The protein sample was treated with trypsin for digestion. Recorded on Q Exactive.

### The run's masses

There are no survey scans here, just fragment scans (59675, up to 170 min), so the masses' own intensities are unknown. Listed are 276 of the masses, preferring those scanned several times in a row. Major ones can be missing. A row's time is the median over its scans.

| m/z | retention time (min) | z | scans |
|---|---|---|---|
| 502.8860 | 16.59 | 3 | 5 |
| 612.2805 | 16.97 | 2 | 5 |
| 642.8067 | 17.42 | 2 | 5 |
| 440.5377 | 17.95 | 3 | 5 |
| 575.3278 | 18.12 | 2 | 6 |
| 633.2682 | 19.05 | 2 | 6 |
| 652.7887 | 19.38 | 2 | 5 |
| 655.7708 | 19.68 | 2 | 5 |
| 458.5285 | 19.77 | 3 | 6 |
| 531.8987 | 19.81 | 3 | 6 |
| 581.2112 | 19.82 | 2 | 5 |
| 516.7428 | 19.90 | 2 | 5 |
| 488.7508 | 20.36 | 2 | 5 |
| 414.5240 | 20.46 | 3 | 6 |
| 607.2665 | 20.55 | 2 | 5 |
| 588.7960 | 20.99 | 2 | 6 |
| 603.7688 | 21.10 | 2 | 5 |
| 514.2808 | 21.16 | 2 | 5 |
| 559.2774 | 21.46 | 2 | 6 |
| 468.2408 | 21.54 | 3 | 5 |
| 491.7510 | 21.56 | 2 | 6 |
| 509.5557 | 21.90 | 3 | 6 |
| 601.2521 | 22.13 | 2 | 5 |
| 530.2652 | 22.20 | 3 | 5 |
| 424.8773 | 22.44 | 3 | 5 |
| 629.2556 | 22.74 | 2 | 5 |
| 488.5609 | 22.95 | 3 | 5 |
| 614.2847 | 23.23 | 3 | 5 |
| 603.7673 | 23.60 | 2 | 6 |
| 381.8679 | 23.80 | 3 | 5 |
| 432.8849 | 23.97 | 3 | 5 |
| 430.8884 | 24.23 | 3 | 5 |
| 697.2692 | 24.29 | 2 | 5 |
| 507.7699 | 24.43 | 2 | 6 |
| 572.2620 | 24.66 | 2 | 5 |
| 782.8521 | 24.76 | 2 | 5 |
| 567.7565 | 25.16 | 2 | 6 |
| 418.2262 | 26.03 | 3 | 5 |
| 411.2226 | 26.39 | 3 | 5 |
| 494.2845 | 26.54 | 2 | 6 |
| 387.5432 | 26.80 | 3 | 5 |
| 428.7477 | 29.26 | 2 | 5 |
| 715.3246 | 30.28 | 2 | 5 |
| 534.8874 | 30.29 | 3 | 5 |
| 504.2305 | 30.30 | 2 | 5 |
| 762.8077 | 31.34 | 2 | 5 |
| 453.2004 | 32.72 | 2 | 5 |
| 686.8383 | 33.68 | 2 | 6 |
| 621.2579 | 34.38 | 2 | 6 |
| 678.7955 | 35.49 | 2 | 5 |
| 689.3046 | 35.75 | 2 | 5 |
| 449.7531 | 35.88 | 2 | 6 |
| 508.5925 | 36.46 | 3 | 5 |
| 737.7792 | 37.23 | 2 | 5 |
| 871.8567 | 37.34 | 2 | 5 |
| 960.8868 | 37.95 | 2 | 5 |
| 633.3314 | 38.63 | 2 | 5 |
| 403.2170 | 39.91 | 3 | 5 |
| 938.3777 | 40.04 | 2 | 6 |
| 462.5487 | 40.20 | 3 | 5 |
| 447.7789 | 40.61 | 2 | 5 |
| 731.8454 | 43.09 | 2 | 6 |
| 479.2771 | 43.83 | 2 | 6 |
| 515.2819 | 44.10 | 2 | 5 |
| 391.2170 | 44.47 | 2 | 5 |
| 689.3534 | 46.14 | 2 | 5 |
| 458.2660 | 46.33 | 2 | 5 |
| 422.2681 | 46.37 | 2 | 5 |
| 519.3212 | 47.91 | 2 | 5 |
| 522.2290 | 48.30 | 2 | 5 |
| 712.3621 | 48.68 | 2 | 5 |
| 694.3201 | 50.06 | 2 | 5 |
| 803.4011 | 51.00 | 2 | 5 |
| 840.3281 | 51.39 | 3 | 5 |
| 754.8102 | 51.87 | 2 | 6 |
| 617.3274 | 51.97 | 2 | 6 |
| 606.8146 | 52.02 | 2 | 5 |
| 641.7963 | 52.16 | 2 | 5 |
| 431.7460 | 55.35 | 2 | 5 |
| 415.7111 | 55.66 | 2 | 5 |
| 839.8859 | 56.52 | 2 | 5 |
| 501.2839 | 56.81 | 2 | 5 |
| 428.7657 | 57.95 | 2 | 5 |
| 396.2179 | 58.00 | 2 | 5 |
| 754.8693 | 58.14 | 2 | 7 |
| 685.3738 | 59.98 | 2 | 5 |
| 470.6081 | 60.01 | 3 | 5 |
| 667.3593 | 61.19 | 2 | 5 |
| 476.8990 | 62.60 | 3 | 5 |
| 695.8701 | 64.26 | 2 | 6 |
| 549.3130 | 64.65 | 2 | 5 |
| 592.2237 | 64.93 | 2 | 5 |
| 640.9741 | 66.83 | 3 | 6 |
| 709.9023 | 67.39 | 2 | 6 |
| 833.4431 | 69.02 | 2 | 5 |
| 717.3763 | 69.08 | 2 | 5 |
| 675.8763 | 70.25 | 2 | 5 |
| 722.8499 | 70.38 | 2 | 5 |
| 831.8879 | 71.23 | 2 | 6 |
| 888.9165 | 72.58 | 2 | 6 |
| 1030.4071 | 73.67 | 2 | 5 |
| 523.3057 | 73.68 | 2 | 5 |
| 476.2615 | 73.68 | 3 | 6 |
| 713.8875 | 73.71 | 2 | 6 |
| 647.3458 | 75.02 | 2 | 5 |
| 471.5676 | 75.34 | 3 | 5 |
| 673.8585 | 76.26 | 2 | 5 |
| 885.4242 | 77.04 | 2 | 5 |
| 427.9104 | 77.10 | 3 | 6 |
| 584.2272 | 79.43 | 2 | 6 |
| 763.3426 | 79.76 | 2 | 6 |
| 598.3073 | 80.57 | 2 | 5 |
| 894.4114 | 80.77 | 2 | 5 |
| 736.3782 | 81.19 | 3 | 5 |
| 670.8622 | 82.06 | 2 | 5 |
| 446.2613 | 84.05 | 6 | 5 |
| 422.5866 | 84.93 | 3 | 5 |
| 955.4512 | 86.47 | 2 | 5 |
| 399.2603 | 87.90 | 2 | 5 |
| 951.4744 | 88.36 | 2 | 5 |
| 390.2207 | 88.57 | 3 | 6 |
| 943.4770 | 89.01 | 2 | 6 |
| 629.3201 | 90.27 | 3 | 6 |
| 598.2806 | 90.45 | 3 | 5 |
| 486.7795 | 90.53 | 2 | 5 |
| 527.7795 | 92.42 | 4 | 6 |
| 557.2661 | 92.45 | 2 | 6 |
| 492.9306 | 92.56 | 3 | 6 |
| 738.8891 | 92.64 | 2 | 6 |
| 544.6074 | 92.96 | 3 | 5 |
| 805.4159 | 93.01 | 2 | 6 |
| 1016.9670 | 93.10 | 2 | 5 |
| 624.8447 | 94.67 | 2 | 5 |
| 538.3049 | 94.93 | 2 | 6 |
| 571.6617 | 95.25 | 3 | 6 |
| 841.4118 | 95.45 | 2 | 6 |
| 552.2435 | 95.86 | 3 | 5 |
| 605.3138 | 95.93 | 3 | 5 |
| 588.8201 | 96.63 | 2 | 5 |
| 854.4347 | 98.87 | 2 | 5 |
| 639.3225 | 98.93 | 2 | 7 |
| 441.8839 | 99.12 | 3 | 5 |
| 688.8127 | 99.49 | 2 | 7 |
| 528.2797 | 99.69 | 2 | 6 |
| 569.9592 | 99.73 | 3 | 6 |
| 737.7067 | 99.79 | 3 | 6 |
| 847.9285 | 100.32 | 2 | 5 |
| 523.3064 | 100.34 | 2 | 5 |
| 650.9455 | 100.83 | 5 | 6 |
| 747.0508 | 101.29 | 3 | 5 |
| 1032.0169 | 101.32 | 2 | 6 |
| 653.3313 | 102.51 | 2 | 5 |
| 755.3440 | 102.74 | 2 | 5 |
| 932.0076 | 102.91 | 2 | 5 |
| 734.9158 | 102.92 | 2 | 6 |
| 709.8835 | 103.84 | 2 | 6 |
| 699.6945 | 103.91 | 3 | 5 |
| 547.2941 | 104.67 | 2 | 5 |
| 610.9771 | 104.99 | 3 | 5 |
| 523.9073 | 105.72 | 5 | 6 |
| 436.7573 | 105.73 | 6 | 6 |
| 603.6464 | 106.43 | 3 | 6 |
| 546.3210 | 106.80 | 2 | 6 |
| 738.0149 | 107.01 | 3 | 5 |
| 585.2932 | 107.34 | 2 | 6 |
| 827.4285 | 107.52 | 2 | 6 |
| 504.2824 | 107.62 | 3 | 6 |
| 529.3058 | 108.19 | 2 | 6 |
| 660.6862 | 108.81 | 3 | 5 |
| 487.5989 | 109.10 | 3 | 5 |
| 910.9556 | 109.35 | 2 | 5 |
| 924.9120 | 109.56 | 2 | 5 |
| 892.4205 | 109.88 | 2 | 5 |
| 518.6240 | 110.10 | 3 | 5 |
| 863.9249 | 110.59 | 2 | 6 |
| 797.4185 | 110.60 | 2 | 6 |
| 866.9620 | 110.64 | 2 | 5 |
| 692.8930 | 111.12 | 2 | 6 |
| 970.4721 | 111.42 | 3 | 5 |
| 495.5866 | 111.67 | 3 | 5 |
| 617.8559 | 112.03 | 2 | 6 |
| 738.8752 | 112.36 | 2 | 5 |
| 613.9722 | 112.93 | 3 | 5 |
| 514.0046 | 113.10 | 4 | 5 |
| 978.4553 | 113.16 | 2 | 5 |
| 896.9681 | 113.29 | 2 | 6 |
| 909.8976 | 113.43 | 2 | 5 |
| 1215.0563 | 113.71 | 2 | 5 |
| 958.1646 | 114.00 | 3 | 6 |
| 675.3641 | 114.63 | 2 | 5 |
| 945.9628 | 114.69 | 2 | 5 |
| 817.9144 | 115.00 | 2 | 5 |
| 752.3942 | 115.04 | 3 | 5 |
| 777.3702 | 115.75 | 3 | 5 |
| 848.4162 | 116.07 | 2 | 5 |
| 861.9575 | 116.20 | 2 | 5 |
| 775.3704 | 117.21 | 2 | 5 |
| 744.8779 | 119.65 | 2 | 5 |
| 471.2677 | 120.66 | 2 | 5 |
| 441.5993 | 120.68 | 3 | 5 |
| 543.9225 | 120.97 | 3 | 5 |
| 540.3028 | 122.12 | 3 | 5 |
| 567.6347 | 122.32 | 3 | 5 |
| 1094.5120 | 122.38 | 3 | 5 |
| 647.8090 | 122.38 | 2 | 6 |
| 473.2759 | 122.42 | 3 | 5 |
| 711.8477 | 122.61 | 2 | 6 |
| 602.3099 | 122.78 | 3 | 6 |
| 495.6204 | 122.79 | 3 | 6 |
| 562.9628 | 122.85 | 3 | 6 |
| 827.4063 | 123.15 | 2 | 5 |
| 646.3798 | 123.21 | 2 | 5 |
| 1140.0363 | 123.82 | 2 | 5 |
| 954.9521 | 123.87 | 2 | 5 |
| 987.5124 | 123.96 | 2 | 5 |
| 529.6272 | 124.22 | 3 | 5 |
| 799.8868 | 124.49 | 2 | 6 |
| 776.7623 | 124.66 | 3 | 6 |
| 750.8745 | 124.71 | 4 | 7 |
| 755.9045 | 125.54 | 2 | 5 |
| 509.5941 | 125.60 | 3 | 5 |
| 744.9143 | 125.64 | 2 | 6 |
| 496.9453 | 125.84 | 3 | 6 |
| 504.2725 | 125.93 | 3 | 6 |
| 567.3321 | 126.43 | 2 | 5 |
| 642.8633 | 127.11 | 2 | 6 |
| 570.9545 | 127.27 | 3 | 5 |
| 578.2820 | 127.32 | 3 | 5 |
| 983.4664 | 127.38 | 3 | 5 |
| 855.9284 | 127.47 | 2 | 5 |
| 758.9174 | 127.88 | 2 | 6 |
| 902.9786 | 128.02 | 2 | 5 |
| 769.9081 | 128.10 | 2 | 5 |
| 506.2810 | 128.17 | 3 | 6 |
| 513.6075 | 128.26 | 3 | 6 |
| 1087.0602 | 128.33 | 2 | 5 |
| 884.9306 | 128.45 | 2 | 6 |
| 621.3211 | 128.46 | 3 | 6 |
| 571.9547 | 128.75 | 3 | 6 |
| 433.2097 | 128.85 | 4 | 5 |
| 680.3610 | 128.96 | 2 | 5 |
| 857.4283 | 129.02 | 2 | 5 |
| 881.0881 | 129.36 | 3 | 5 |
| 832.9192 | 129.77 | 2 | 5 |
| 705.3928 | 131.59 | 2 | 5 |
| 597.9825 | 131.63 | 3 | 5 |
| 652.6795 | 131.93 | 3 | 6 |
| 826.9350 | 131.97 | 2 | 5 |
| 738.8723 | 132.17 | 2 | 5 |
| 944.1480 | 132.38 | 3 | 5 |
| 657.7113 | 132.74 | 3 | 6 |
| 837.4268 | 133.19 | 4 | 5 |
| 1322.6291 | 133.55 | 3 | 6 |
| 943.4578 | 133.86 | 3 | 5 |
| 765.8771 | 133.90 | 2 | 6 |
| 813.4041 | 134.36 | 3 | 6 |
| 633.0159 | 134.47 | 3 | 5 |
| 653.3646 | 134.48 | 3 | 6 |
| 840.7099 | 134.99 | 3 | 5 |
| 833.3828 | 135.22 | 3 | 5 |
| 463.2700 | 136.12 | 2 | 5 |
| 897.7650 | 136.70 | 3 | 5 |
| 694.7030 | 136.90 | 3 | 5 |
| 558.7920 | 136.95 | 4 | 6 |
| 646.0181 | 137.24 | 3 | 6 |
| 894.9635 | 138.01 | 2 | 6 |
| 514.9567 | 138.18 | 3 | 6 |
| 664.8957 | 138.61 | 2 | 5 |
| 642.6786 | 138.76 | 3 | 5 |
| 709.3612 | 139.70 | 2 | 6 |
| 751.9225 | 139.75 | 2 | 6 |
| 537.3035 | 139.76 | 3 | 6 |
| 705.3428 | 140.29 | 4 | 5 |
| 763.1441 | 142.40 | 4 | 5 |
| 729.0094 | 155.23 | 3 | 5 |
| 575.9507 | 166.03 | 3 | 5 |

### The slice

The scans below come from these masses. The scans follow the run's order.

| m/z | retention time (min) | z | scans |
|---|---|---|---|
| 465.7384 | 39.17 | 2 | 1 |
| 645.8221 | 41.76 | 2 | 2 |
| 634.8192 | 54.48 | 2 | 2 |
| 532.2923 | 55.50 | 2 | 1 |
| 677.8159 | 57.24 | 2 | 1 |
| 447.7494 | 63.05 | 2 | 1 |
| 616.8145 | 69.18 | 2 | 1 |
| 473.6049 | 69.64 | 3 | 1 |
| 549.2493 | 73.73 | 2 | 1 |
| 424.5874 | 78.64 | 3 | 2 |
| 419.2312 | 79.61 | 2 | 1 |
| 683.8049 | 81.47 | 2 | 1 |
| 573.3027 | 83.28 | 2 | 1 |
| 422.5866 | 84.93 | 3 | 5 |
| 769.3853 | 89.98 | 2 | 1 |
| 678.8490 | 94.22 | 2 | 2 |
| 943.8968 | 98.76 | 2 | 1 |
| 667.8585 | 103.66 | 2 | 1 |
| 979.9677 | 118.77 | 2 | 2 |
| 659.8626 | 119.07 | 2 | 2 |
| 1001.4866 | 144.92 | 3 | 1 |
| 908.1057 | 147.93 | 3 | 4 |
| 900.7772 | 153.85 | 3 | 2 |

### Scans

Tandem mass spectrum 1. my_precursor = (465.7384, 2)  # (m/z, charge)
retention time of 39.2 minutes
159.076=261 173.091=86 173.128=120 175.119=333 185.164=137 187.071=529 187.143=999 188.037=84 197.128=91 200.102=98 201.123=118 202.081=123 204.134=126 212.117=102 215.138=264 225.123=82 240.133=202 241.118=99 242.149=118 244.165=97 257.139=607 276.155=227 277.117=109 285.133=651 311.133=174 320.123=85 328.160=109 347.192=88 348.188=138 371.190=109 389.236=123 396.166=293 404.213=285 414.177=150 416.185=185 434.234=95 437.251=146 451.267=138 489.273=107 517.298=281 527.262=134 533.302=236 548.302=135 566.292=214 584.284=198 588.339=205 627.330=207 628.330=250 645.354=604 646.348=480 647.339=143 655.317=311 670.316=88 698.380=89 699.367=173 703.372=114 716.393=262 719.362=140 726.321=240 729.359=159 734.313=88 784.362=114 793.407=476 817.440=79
Peak assignments:
y2 +EK	276.155
y3 +A	347.192
y4 +G	404.213
y5 +L	517.298
y7 +FE	793.407
b2 +HF	285.133
b3 +E	414.177
b4 +L	527.262
b5 +G	584.284
b6 +A	655.317
b6^2	328.160
b7 +E	784.362
y6-H2O	628.330
b3-H2O	396.166
a2	257.139
int LGA	242.149
int ELGA	371.190
ID: HFELGAEK - 0.99

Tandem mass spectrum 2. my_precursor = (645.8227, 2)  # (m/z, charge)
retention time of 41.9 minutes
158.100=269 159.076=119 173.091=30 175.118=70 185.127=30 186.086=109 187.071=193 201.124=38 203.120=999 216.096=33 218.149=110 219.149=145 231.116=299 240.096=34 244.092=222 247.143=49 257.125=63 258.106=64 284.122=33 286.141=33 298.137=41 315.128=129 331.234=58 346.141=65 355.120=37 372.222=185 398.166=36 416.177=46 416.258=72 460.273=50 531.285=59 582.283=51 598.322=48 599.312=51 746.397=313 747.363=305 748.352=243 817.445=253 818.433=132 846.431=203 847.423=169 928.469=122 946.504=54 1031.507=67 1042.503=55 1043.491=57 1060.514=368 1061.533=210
Peak assignments:
y2 +AK	218.149
y3 +L	331.234
y4 +E	460.273
y7 +TGQ	746.397
y8 +A	817.445
y10 +DQ	1060.514
b2 +MV	231.116
b3 +D	346.141
y2-NH3	201.124
y9-NH3	928.469
y10-H2O	1042.503
y10-NH3	1043.491
a2	203.120
int TG	159.076
int AT	173.091
int LA	185.127
int GQ	186.086
int DQ-CO	216.096
int QE-H2O	240.096
int DQ	244.092
int QE	258.106
int DQA	315.128
int DQAT	416.177
ID: MVDQATGQELAK - 0.99

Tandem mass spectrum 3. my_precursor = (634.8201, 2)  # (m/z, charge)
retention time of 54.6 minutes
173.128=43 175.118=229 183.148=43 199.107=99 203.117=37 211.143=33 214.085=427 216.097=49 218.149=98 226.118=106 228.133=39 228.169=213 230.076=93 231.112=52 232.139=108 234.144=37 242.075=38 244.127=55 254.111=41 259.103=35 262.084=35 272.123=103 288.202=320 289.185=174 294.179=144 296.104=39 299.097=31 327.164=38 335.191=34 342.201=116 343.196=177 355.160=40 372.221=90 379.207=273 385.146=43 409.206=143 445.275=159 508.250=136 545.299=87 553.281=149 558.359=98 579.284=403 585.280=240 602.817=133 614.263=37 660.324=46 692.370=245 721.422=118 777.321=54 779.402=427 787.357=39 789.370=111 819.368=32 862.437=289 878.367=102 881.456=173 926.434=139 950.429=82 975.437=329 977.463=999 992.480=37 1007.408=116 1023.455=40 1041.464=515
Peak assignments:
y1 +R	175.118
y2 +G	232.139
y3 +F	379.207
y4 +E	508.250
y5 +A	579.284
y6 +L	692.370
y7 +S	779.402
y8 +M(ox)	926.434
y9 +D	1041.464
y10^2 +K	585.280
b2 +VK	228.169
b3 +D	343.196
y8-CH4SO	862.437
y9-CH4SO	977.463
y9-H2O	1023.455
y10-CH4SO^2	553.281
b2-NH3	211.143
prec-CH4SO^2	602.817
ID: VKDM(ox)SLAEFGR - 0.99

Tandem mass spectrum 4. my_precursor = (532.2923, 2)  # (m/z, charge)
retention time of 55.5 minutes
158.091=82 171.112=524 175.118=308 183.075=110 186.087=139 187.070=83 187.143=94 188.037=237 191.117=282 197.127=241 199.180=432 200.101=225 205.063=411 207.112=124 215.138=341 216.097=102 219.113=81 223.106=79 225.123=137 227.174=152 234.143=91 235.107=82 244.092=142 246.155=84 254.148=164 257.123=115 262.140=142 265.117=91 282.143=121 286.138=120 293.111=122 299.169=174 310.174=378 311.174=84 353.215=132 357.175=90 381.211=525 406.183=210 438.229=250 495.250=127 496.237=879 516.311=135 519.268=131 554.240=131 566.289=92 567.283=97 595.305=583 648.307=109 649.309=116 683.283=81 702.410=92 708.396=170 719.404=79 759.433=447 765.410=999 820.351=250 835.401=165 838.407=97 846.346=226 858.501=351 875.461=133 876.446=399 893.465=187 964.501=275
Peak assignments:
y2 +YK	310.174
y3 +A	381.211
y4 +D	496.237
y5 +V	595.305
y7 +GI	765.410
y8 +Q	893.465
y9 +A	964.501
b2 +VA	171.112
b3 +Q	299.169
y8-H2O	875.461
y8-NH3	876.446
y8-H2O^2	438.229
b3-NH3	282.143
int QG-CO	158.091
int QG	186.087
int DA	187.070
int AQ	200.101
int AY-CO	207.112
int AY	235.107
int AQG	257.123
int VDA	286.138
ID: VAQGIVDAYK - 0.99

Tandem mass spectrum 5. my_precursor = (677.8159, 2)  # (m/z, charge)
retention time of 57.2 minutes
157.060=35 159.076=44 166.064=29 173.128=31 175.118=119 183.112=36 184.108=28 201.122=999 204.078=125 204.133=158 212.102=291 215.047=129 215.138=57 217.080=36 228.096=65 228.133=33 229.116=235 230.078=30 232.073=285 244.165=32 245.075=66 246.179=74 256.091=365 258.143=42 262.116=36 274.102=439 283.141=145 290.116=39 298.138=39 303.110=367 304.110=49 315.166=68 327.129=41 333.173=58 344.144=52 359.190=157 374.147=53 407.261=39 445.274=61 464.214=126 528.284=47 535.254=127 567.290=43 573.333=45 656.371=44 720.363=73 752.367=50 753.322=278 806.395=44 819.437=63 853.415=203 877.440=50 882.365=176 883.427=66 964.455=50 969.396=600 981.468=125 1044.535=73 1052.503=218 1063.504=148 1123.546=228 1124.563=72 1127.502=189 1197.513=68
Peak assignments:
y3 +FLK	407.261
y4 +C(cam)	567.290
y6 +NA	752.367
y7 +T	853.415
y8 +Q	981.468
y9 +A	1052.503
y10 +A	1123.546
b2 +AC(cam)	232.073
b3 +A	303.110
b4 +A	374.147
y8-NH3	964.455
a2	204.078
ID: AC(cam)AAQTNAC(cam)FLK - 0.99

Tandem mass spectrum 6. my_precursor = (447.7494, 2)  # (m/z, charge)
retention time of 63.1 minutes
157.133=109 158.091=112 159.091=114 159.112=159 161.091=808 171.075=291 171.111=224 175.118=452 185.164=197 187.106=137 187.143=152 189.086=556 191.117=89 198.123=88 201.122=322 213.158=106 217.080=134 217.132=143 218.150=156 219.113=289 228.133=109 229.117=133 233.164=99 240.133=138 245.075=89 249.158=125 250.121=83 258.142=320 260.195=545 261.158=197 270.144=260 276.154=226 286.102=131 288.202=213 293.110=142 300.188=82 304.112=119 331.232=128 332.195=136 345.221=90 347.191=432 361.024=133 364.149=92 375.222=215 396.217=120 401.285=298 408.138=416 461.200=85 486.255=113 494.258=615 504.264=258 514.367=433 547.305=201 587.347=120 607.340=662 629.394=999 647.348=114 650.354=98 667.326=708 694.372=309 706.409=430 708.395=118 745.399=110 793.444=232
Peak assignments:
y2 +EK	276.154
y3 +A	347.191
y4 +F	494.258
y5 +L	607.340
y6 +V	706.409
y7 +S	793.444
b2 +TS	189.086
y2-H2O	258.142
b2-H2O	171.075
b3-H2O	270.144
a2	161.091
int SVL	300.188
int LFA	332.195
ID: TSVLFAEK - 0.95

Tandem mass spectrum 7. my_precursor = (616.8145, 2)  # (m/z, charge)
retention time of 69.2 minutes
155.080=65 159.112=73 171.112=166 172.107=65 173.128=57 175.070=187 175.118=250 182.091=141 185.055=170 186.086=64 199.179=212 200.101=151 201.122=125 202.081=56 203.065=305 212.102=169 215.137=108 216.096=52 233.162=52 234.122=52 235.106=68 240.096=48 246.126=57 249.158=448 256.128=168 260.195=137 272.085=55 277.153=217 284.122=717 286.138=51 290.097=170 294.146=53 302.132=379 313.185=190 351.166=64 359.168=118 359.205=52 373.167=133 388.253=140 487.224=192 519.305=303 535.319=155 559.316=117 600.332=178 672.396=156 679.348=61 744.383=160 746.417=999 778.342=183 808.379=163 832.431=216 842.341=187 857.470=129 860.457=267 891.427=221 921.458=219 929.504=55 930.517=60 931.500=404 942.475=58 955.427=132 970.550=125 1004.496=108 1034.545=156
Peak assignments:
y2 +LK	260.195
y3 +Q	388.253
y4 +F	535.319
y6 +PN	746.417
y7 +N	860.457
y8 +A	931.500
b2 +DS	203.065
b3 +V	302.132
b4 +A	373.167
b2-H2O	185.055
b3-H2O	284.122
b9-H2O	955.427
a2	175.070
int VA	171.112
int AN	186.086
int NP	212.102
int PNF	359.168
int PNFQ	487.224
ID: DSVANPNFQLK - 0.90

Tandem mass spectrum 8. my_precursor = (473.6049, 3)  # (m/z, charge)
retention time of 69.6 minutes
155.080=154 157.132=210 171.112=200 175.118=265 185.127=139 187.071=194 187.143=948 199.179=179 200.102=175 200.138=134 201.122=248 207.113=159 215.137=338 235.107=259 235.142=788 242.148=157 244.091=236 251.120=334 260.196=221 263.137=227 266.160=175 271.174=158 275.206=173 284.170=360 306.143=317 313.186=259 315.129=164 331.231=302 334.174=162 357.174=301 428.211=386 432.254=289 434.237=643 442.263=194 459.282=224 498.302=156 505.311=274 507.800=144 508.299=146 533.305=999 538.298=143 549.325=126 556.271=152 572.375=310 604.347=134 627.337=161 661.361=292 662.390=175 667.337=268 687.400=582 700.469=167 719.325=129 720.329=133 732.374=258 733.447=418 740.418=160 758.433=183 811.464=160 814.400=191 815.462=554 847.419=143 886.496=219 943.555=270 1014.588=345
Peak assignments:
y2 +LK	260.196
y3 +A	331.231
y4 +Q	459.282
y5 +L	572.375
y6 +D	687.400
y7 +A	758.433
y8 +G	815.462
y9 +A	886.496
b2 +KA	200.138
b3 +A	271.174
b4 +Y	434.237
b5 +V	533.305
b6 +A	604.347
b7 +G	661.361
b9 +AD	847.419
y4-NH3	442.263
y7-H2O	740.418
a5	505.311
int AGA	200.102
int GAD	244.091
int AAY	306.143
int LQA	313.186
int AGAD	315.129
int AYV	334.174
int DLQ	357.174
int ADLQ	428.211
ID: KAAYVAGADLQALK - 0.99

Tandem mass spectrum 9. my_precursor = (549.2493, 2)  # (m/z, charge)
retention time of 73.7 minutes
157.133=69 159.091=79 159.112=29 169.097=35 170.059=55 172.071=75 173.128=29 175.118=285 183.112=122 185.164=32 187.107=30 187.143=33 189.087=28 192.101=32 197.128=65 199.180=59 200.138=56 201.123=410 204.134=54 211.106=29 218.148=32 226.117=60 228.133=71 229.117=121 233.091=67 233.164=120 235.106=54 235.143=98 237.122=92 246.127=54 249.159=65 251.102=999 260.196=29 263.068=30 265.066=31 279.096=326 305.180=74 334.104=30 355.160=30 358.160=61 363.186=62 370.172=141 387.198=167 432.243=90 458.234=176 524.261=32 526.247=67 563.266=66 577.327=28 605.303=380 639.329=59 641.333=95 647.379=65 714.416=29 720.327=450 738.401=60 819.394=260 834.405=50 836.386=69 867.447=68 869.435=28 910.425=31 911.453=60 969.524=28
Peak assignments:
y1 +R	175.118
y3 +PD	387.198
y4 +A	458.234
y5 +F	605.303
y6 +D	720.327
y7 +V	819.394
b2 +DY	279.096
y3-NH3	370.172
a2	251.102
int AP	169.097
ID: DYVDFAPDR - 0.95

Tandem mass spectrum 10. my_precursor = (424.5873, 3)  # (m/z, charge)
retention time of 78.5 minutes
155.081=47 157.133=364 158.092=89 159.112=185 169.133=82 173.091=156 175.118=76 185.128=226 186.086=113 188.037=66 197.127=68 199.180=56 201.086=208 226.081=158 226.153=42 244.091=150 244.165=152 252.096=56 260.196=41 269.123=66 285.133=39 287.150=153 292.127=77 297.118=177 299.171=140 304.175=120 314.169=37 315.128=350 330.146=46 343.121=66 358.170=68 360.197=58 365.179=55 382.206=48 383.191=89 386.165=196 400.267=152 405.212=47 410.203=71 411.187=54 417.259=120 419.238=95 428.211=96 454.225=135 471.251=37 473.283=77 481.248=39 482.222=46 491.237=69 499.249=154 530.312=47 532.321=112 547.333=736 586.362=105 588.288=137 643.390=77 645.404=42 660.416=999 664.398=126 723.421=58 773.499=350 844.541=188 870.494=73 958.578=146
Peak assignments:
y2 +PK	244.165
y3 +R	400.267
y4 +F	547.333
y5 +L	660.416
y6 +L	773.499
y7 +A	844.541
y8 +N	958.578
b2 +LA	185.128
b3 +E	314.169
b4 +N	428.211
b5 +A	499.249
y2-H2O	226.153
y5-NH3	643.390
b4-H2O	410.203
b4-NH3	411.187
b5-NH3	482.222
a2	157.133
a5	471.251
int NA-CO	158.092
int AE-CO	173.091
int NA	186.086
int AE	201.086
int EN-H2O	226.081
int EN	244.091
int AEN-H2O	297.118
int NAL	299.171
int FR	304.175
int AEN	315.128
int AENA	386.165
int LFR	417.259
ID: LAENALLFRPK - 0.99

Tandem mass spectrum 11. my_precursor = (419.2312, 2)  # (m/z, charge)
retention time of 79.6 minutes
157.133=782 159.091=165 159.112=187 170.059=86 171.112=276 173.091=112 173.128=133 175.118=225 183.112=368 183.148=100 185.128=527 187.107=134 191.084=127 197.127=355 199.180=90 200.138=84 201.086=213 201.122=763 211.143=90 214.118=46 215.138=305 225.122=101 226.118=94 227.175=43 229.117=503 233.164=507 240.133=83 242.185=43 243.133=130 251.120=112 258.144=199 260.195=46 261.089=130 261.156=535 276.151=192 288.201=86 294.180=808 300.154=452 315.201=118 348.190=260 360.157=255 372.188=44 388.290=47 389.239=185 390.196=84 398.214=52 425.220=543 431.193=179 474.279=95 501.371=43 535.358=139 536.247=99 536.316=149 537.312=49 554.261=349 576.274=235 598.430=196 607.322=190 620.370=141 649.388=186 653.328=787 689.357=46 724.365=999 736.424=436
Peak assignments: -
ID: unassigned

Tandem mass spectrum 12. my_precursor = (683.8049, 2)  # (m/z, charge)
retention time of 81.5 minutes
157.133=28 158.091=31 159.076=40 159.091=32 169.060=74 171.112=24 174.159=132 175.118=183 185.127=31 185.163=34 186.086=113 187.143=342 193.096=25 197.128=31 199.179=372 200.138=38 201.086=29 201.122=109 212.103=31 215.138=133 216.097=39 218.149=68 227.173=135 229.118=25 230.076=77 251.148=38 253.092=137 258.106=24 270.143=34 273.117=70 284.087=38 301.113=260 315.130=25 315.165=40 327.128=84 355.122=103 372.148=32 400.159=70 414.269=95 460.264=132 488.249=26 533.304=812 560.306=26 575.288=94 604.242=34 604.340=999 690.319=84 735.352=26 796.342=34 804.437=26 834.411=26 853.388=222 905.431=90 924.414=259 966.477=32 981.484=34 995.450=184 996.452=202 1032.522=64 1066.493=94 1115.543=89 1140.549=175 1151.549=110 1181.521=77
Peak assignments:
y1 +R	175.118
y3 +WV	460.264
y4 +D	575.288
y5 +D	690.319
y6 +Y	853.388
y7 +A	924.414
y8 +A	995.450
y9 +A	1066.493
y10 +D	1181.521
b2 +AN	186.086
b3 +D	301.113
b4 +A	372.148
b2-NH3	169.060
b3-NH3	284.087
b4-NH3	355.122
a2	158.091
a3	273.117
int DAA	258.106
imm. W	159.091
y8+i	996.452
ID: ANDAAAYDDWVR - 0.99

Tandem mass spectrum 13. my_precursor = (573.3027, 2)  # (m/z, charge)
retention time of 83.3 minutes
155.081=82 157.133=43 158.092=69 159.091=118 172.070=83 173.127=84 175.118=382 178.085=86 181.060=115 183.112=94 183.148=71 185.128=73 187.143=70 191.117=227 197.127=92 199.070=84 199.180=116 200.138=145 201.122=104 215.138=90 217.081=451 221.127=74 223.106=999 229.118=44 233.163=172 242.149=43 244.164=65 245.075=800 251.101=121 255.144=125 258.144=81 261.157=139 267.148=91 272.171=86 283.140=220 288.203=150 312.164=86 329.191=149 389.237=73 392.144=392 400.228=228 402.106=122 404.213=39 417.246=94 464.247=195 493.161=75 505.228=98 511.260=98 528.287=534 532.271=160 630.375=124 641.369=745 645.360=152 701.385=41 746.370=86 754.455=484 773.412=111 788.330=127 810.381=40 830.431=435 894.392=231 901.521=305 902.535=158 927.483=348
Peak assignments:
y1 +R	175.118
y2 +P	272.171
y3 +G	329.191
y4 +A	400.228
y5 +Q	528.287
y6 +I	641.369
y7 +L	754.455
y8 +F	901.521
b2 +DE	245.075
b3 +F	392.144
b4 +L	505.228
b6 +IQ	746.370
y1-NH3	158.092
y2-NH3	255.144
y3-NH3	312.164
y5-NH3	511.260
a2	217.081
int GP	155.081
int FL-CO	233.163
int IQ	242.149
int FL	261.157
ID: DEFLIQAGPR - 0.99

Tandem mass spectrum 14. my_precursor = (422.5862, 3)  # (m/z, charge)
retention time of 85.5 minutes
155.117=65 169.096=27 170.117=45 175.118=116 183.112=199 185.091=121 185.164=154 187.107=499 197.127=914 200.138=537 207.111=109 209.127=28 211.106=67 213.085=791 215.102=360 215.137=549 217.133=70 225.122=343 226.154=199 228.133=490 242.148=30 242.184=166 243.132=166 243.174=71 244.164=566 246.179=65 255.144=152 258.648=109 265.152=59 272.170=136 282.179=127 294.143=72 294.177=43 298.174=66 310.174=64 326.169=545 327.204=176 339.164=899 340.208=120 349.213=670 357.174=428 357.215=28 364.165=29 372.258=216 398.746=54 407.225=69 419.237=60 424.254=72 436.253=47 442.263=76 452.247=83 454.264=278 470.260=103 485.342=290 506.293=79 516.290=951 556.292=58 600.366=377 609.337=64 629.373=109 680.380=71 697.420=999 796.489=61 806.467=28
Peak assignments:
y2 +VK	246.179
y6^2	398.746
b3 +IDQ	357.174
b4 +I	470.260
b6 +VK	697.420
b6^2	349.213
y5-NH3	680.380
b2-H2O	211.106
b3-H2O	339.164
b4-H2O	452.247
b6-H2O^2	340.208
a4	442.263
ID: IDQIVKHWVK - 0.65

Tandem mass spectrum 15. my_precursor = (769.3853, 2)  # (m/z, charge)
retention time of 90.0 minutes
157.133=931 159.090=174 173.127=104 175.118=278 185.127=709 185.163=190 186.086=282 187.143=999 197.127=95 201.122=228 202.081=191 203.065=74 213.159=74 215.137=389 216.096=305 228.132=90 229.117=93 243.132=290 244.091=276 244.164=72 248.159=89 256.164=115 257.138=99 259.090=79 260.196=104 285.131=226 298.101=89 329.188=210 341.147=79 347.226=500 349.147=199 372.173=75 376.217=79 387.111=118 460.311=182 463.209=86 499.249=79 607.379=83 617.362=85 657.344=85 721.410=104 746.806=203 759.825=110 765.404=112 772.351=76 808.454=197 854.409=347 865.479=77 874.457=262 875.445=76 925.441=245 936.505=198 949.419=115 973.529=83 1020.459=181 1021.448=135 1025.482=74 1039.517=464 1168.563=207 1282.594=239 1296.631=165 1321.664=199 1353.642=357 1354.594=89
Peak assignments:
y2 +IK	260.196
y3 +S	347.226
y4 +I	460.311
y5 +F	607.379
y7 +SN	808.454
y8 +Q	936.505
y9 +C	1039.517
y10 +E	1168.563
y11 +N	1282.594
y12 +A	1353.642
b2 +AI	185.127
b3 +A	256.164
b5 +NE	499.249
a2	157.133
int SNF	349.147
ID: AIANECQSNFISIK - 0.99

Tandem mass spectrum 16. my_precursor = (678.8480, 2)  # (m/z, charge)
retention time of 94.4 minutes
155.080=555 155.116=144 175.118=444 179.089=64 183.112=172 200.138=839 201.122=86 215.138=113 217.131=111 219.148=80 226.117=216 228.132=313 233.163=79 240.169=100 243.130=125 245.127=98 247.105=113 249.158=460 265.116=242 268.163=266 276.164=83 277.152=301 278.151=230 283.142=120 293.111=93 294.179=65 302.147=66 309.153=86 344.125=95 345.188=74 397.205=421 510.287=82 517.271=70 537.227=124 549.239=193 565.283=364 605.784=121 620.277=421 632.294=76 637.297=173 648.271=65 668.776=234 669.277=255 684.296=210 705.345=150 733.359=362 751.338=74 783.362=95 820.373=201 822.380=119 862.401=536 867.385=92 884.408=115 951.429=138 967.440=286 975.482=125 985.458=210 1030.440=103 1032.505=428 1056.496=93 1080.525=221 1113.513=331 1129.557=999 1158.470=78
Peak assignments: -
ID: unidentified

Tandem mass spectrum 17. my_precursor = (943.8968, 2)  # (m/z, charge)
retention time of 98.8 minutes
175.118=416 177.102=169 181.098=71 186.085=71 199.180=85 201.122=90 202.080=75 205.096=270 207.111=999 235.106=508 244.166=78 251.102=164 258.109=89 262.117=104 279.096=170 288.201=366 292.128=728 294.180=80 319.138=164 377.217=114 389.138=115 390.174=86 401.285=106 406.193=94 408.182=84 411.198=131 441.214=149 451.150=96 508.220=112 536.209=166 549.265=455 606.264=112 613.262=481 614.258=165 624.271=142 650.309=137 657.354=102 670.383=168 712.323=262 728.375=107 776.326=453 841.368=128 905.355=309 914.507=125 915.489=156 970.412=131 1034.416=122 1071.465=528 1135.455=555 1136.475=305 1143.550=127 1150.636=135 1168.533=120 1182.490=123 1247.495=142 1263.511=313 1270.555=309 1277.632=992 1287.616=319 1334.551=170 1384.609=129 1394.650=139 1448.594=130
Peak assignments:
y2 +FK	294.180
y3 +M(ox)	441.214
y5 +GD	613.262
y6 +Y	776.326
y8 +EE	1034.416
y9 +T	1135.455
y10 +Q	1263.511
y11 +A	1334.551
y12 +N	1448.594
b2 +SF	235.106
b3 +G	292.128
b6 +FNA	624.271
y3-CH4SO	377.217
y5-CH4SO	549.265
y6-CH4SO	712.323
y7-CH4SO	841.368
y8-CH4SO	970.412
y11-CH4SO	1270.555
b5-NH3	536.209
b6-H2O	606.264
a2	207.111
int GFN	319.138
int GFNA	390.174
ID: SFGFNAQTEEYGDM(ox)FK - 0.99

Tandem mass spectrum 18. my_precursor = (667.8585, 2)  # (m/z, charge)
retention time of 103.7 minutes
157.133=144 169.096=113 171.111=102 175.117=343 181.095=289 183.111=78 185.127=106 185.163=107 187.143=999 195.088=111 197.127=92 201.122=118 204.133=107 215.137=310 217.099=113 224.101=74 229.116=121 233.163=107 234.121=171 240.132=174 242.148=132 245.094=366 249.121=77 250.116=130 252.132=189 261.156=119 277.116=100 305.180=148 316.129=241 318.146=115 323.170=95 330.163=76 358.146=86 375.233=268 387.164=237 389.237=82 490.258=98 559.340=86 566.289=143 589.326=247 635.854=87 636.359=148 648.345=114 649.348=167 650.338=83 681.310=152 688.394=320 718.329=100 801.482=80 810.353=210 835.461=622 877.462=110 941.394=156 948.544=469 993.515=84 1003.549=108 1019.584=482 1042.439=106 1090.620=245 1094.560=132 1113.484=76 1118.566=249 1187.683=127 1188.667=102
Peak assignments:
y1 +R	175.117
y3 +TV	375.233
y4 +D	490.258
y5 +V	589.326
y6 +V	688.394
y7 +F	835.461
y8 +L	948.544
y9 +A	1019.584
y10 +A	1090.620
b2 +M(ox)P	245.094
b3 +A	316.129
b4 +A	387.164
b2-CH4SO	181.095
b3-CH4SO	252.132
b4-CH4SO	323.170
a2	217.099
prec-CH4SO^2	635.854
int PAA	240.132
ID: M(ox)PAALFVVDTVR - 0.99

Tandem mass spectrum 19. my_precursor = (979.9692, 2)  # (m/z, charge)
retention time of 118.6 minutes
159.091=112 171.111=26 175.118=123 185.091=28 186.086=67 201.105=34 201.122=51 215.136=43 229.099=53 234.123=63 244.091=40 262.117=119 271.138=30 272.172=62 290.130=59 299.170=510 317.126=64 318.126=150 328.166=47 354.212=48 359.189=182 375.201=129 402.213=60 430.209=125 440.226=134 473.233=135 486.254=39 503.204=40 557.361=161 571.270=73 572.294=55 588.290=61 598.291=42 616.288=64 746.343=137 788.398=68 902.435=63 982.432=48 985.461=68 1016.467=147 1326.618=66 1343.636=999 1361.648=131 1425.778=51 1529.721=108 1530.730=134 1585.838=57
Peak assignments: -
ID: no peptide assigned

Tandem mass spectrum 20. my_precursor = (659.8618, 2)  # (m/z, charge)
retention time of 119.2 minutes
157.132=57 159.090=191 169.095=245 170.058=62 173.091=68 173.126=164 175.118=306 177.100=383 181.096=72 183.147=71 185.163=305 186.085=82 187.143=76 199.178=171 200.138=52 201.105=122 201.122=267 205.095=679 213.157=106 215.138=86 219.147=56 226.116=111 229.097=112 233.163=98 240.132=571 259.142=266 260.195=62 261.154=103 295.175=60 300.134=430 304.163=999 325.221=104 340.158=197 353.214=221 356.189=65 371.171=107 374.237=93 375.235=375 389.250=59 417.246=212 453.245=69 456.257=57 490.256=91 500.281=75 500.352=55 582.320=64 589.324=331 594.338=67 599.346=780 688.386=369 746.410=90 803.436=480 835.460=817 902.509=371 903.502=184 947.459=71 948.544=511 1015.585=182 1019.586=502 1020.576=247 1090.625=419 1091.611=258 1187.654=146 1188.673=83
Relative to scan 18, this peptide measures about 15.99 Da lighter. The peaks in common include that scan's y3, y4, y5, y6, y7, y8, y9 and y10. Moved by the same mass: that scan's b2 to 229.097, b3 to 300.134, b4 to 371.171.
Peak assignments:
y1 +R	175.118
y3 +TV	375.235
y4 +D	490.256
y5 +V	589.324
y6 +V	688.386
y7 +F	835.460
y8 +L	948.544
y9 +A	1019.586
y10 +A	1090.625
y11 +P	1187.654
y11^2	594.338
b2 +MP	229.097
b3 +A	300.134
b4 +A	371.171
a2	201.105
int PAA	240.132
int PAAL	353.214
int PAALF	500.281
int PAALFV	599.346
ID: MPAALFVVDTVR - 0.99

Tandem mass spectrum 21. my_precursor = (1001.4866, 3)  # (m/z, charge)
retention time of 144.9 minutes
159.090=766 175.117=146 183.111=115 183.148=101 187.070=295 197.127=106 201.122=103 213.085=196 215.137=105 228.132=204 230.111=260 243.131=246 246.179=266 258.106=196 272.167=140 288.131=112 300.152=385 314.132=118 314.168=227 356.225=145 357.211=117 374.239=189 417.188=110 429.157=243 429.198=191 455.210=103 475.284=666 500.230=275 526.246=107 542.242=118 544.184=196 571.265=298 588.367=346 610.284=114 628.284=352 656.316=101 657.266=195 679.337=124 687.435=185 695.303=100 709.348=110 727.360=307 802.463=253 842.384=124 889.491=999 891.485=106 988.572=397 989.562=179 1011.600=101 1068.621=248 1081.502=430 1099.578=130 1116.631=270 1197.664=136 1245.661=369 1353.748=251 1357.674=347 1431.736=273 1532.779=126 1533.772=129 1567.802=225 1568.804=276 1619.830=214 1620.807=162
Peak assignments: -
ID: not identified

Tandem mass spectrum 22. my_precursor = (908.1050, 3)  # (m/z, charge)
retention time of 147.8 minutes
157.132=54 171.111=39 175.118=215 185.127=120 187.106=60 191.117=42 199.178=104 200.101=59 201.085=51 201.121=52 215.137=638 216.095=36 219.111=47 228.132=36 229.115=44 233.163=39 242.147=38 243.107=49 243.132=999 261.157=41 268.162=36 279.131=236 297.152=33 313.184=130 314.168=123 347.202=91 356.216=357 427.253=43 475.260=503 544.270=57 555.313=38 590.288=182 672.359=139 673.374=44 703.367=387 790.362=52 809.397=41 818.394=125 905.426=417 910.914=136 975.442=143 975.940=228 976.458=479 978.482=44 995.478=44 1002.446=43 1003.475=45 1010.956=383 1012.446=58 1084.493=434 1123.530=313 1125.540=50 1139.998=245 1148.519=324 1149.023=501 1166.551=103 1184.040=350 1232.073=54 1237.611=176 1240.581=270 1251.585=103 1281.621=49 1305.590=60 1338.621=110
Peak assignments:
y1 +R	175.118
y3 +AT	347.202
y4 +Q	475.260
y5 +D	590.288
y6 +L	703.367
y7 +D	818.394
y8 +S	905.426
y9 +A	976.458
y10 +F	1123.530
y11 +Q	1251.585
y12 +S	1338.621
y16^2	910.914
y17^2 +E	975.442
y18^2 +A	1010.956
y19^2 +F	1084.493
y20^2 +Q	1148.519
y21^2 +A	1184.040
y22^2 +L	1240.581
b2 +LE	243.132
b3 +L	356.216
b4 +A	427.253
b5 +Q	555.313
b10	1166.551
b11 +A	1237.611
y18-NH3^2	1002.446
y20-NH3^2	1139.998
y22-NH3^2	1232.073
a2	215.137
int LA-CO	157.132
int LA	185.127
int FA-CO	191.117
int AQ	200.101
int AE	201.085
int DL-CO	201.121
int SQ	216.095
int FA	219.111
int DL	229.115
int LAQ	313.184
int ELA	314.168
y17^2+i	975.940
y20^2+i	1149.023
ID: LELAQFAELEAFSQFASDLDQATR and a sodium ion in place of a proton (+21.982 Da), position not fixed by the fragments - 0.90

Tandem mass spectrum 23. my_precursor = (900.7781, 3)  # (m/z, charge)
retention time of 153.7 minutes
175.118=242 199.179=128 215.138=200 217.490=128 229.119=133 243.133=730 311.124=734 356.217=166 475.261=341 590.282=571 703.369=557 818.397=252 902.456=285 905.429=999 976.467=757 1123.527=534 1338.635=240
Against scan 22, this peptide measures about 21.98 Da lighter. Shared peaks include scan 22's y4, y5, y6, y7, y8, y9, y10 and y12.
Peak assignments:
y1 +R	175.118
y4 +QAT	475.261
y5 +D	590.282
y6 +L	703.369
y7 +D	818.397
y8 +S	905.429
y9 +A	976.467
y10 +F	1123.527
y12 +SQ	1338.635
b2 +LE	243.133
b3 +L	356.217
b8	902.456
a2	215.138
int DL	229.119
ID: LELAQFAELEAFSQFASDLDQATR - 0.99

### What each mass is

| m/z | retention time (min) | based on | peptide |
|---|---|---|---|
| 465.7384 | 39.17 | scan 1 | HFELGAEK |
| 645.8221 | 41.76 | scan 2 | MVDQATGQELAK |
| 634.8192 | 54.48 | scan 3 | VKDM(ox)SLAEFGR |
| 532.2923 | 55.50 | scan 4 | VAQGIVDAYK |
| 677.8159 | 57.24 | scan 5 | AC(cam)AAQTNAC(cam)FLK |
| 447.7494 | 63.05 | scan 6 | TSVLFAEK |
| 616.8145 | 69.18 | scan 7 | DSVANPNFQLK |
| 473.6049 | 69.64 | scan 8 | KAAYVAGADLQALK |
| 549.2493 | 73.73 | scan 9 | DYVDFAPDR |
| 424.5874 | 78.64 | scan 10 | LAENALLFRPK |
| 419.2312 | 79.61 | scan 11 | not assigned |
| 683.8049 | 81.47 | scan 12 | ANDAAAYDDWVR |
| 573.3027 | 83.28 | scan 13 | DEFLIQAGPR |
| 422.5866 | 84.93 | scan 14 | IDQIVKHWVK (uncertain) |
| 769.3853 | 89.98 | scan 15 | AIANECQSNFISIK |
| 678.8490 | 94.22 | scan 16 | not assigned |
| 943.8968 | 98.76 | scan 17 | SFGFNAQTEEYGDM(ox)FK |
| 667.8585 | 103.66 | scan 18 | M(ox)PAALFVVDTVR |
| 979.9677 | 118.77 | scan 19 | not assigned |
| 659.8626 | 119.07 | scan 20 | MPAALFVVDTVR |
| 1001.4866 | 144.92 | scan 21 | not assigned |
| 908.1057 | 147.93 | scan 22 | LELAQFAELEAFSQFASDLDQATR and a sodium ion in place of a proton (+21.982 Da), position not fixed by the fragments |
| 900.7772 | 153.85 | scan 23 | LELAQFAELEAFSQFASDLDQATR |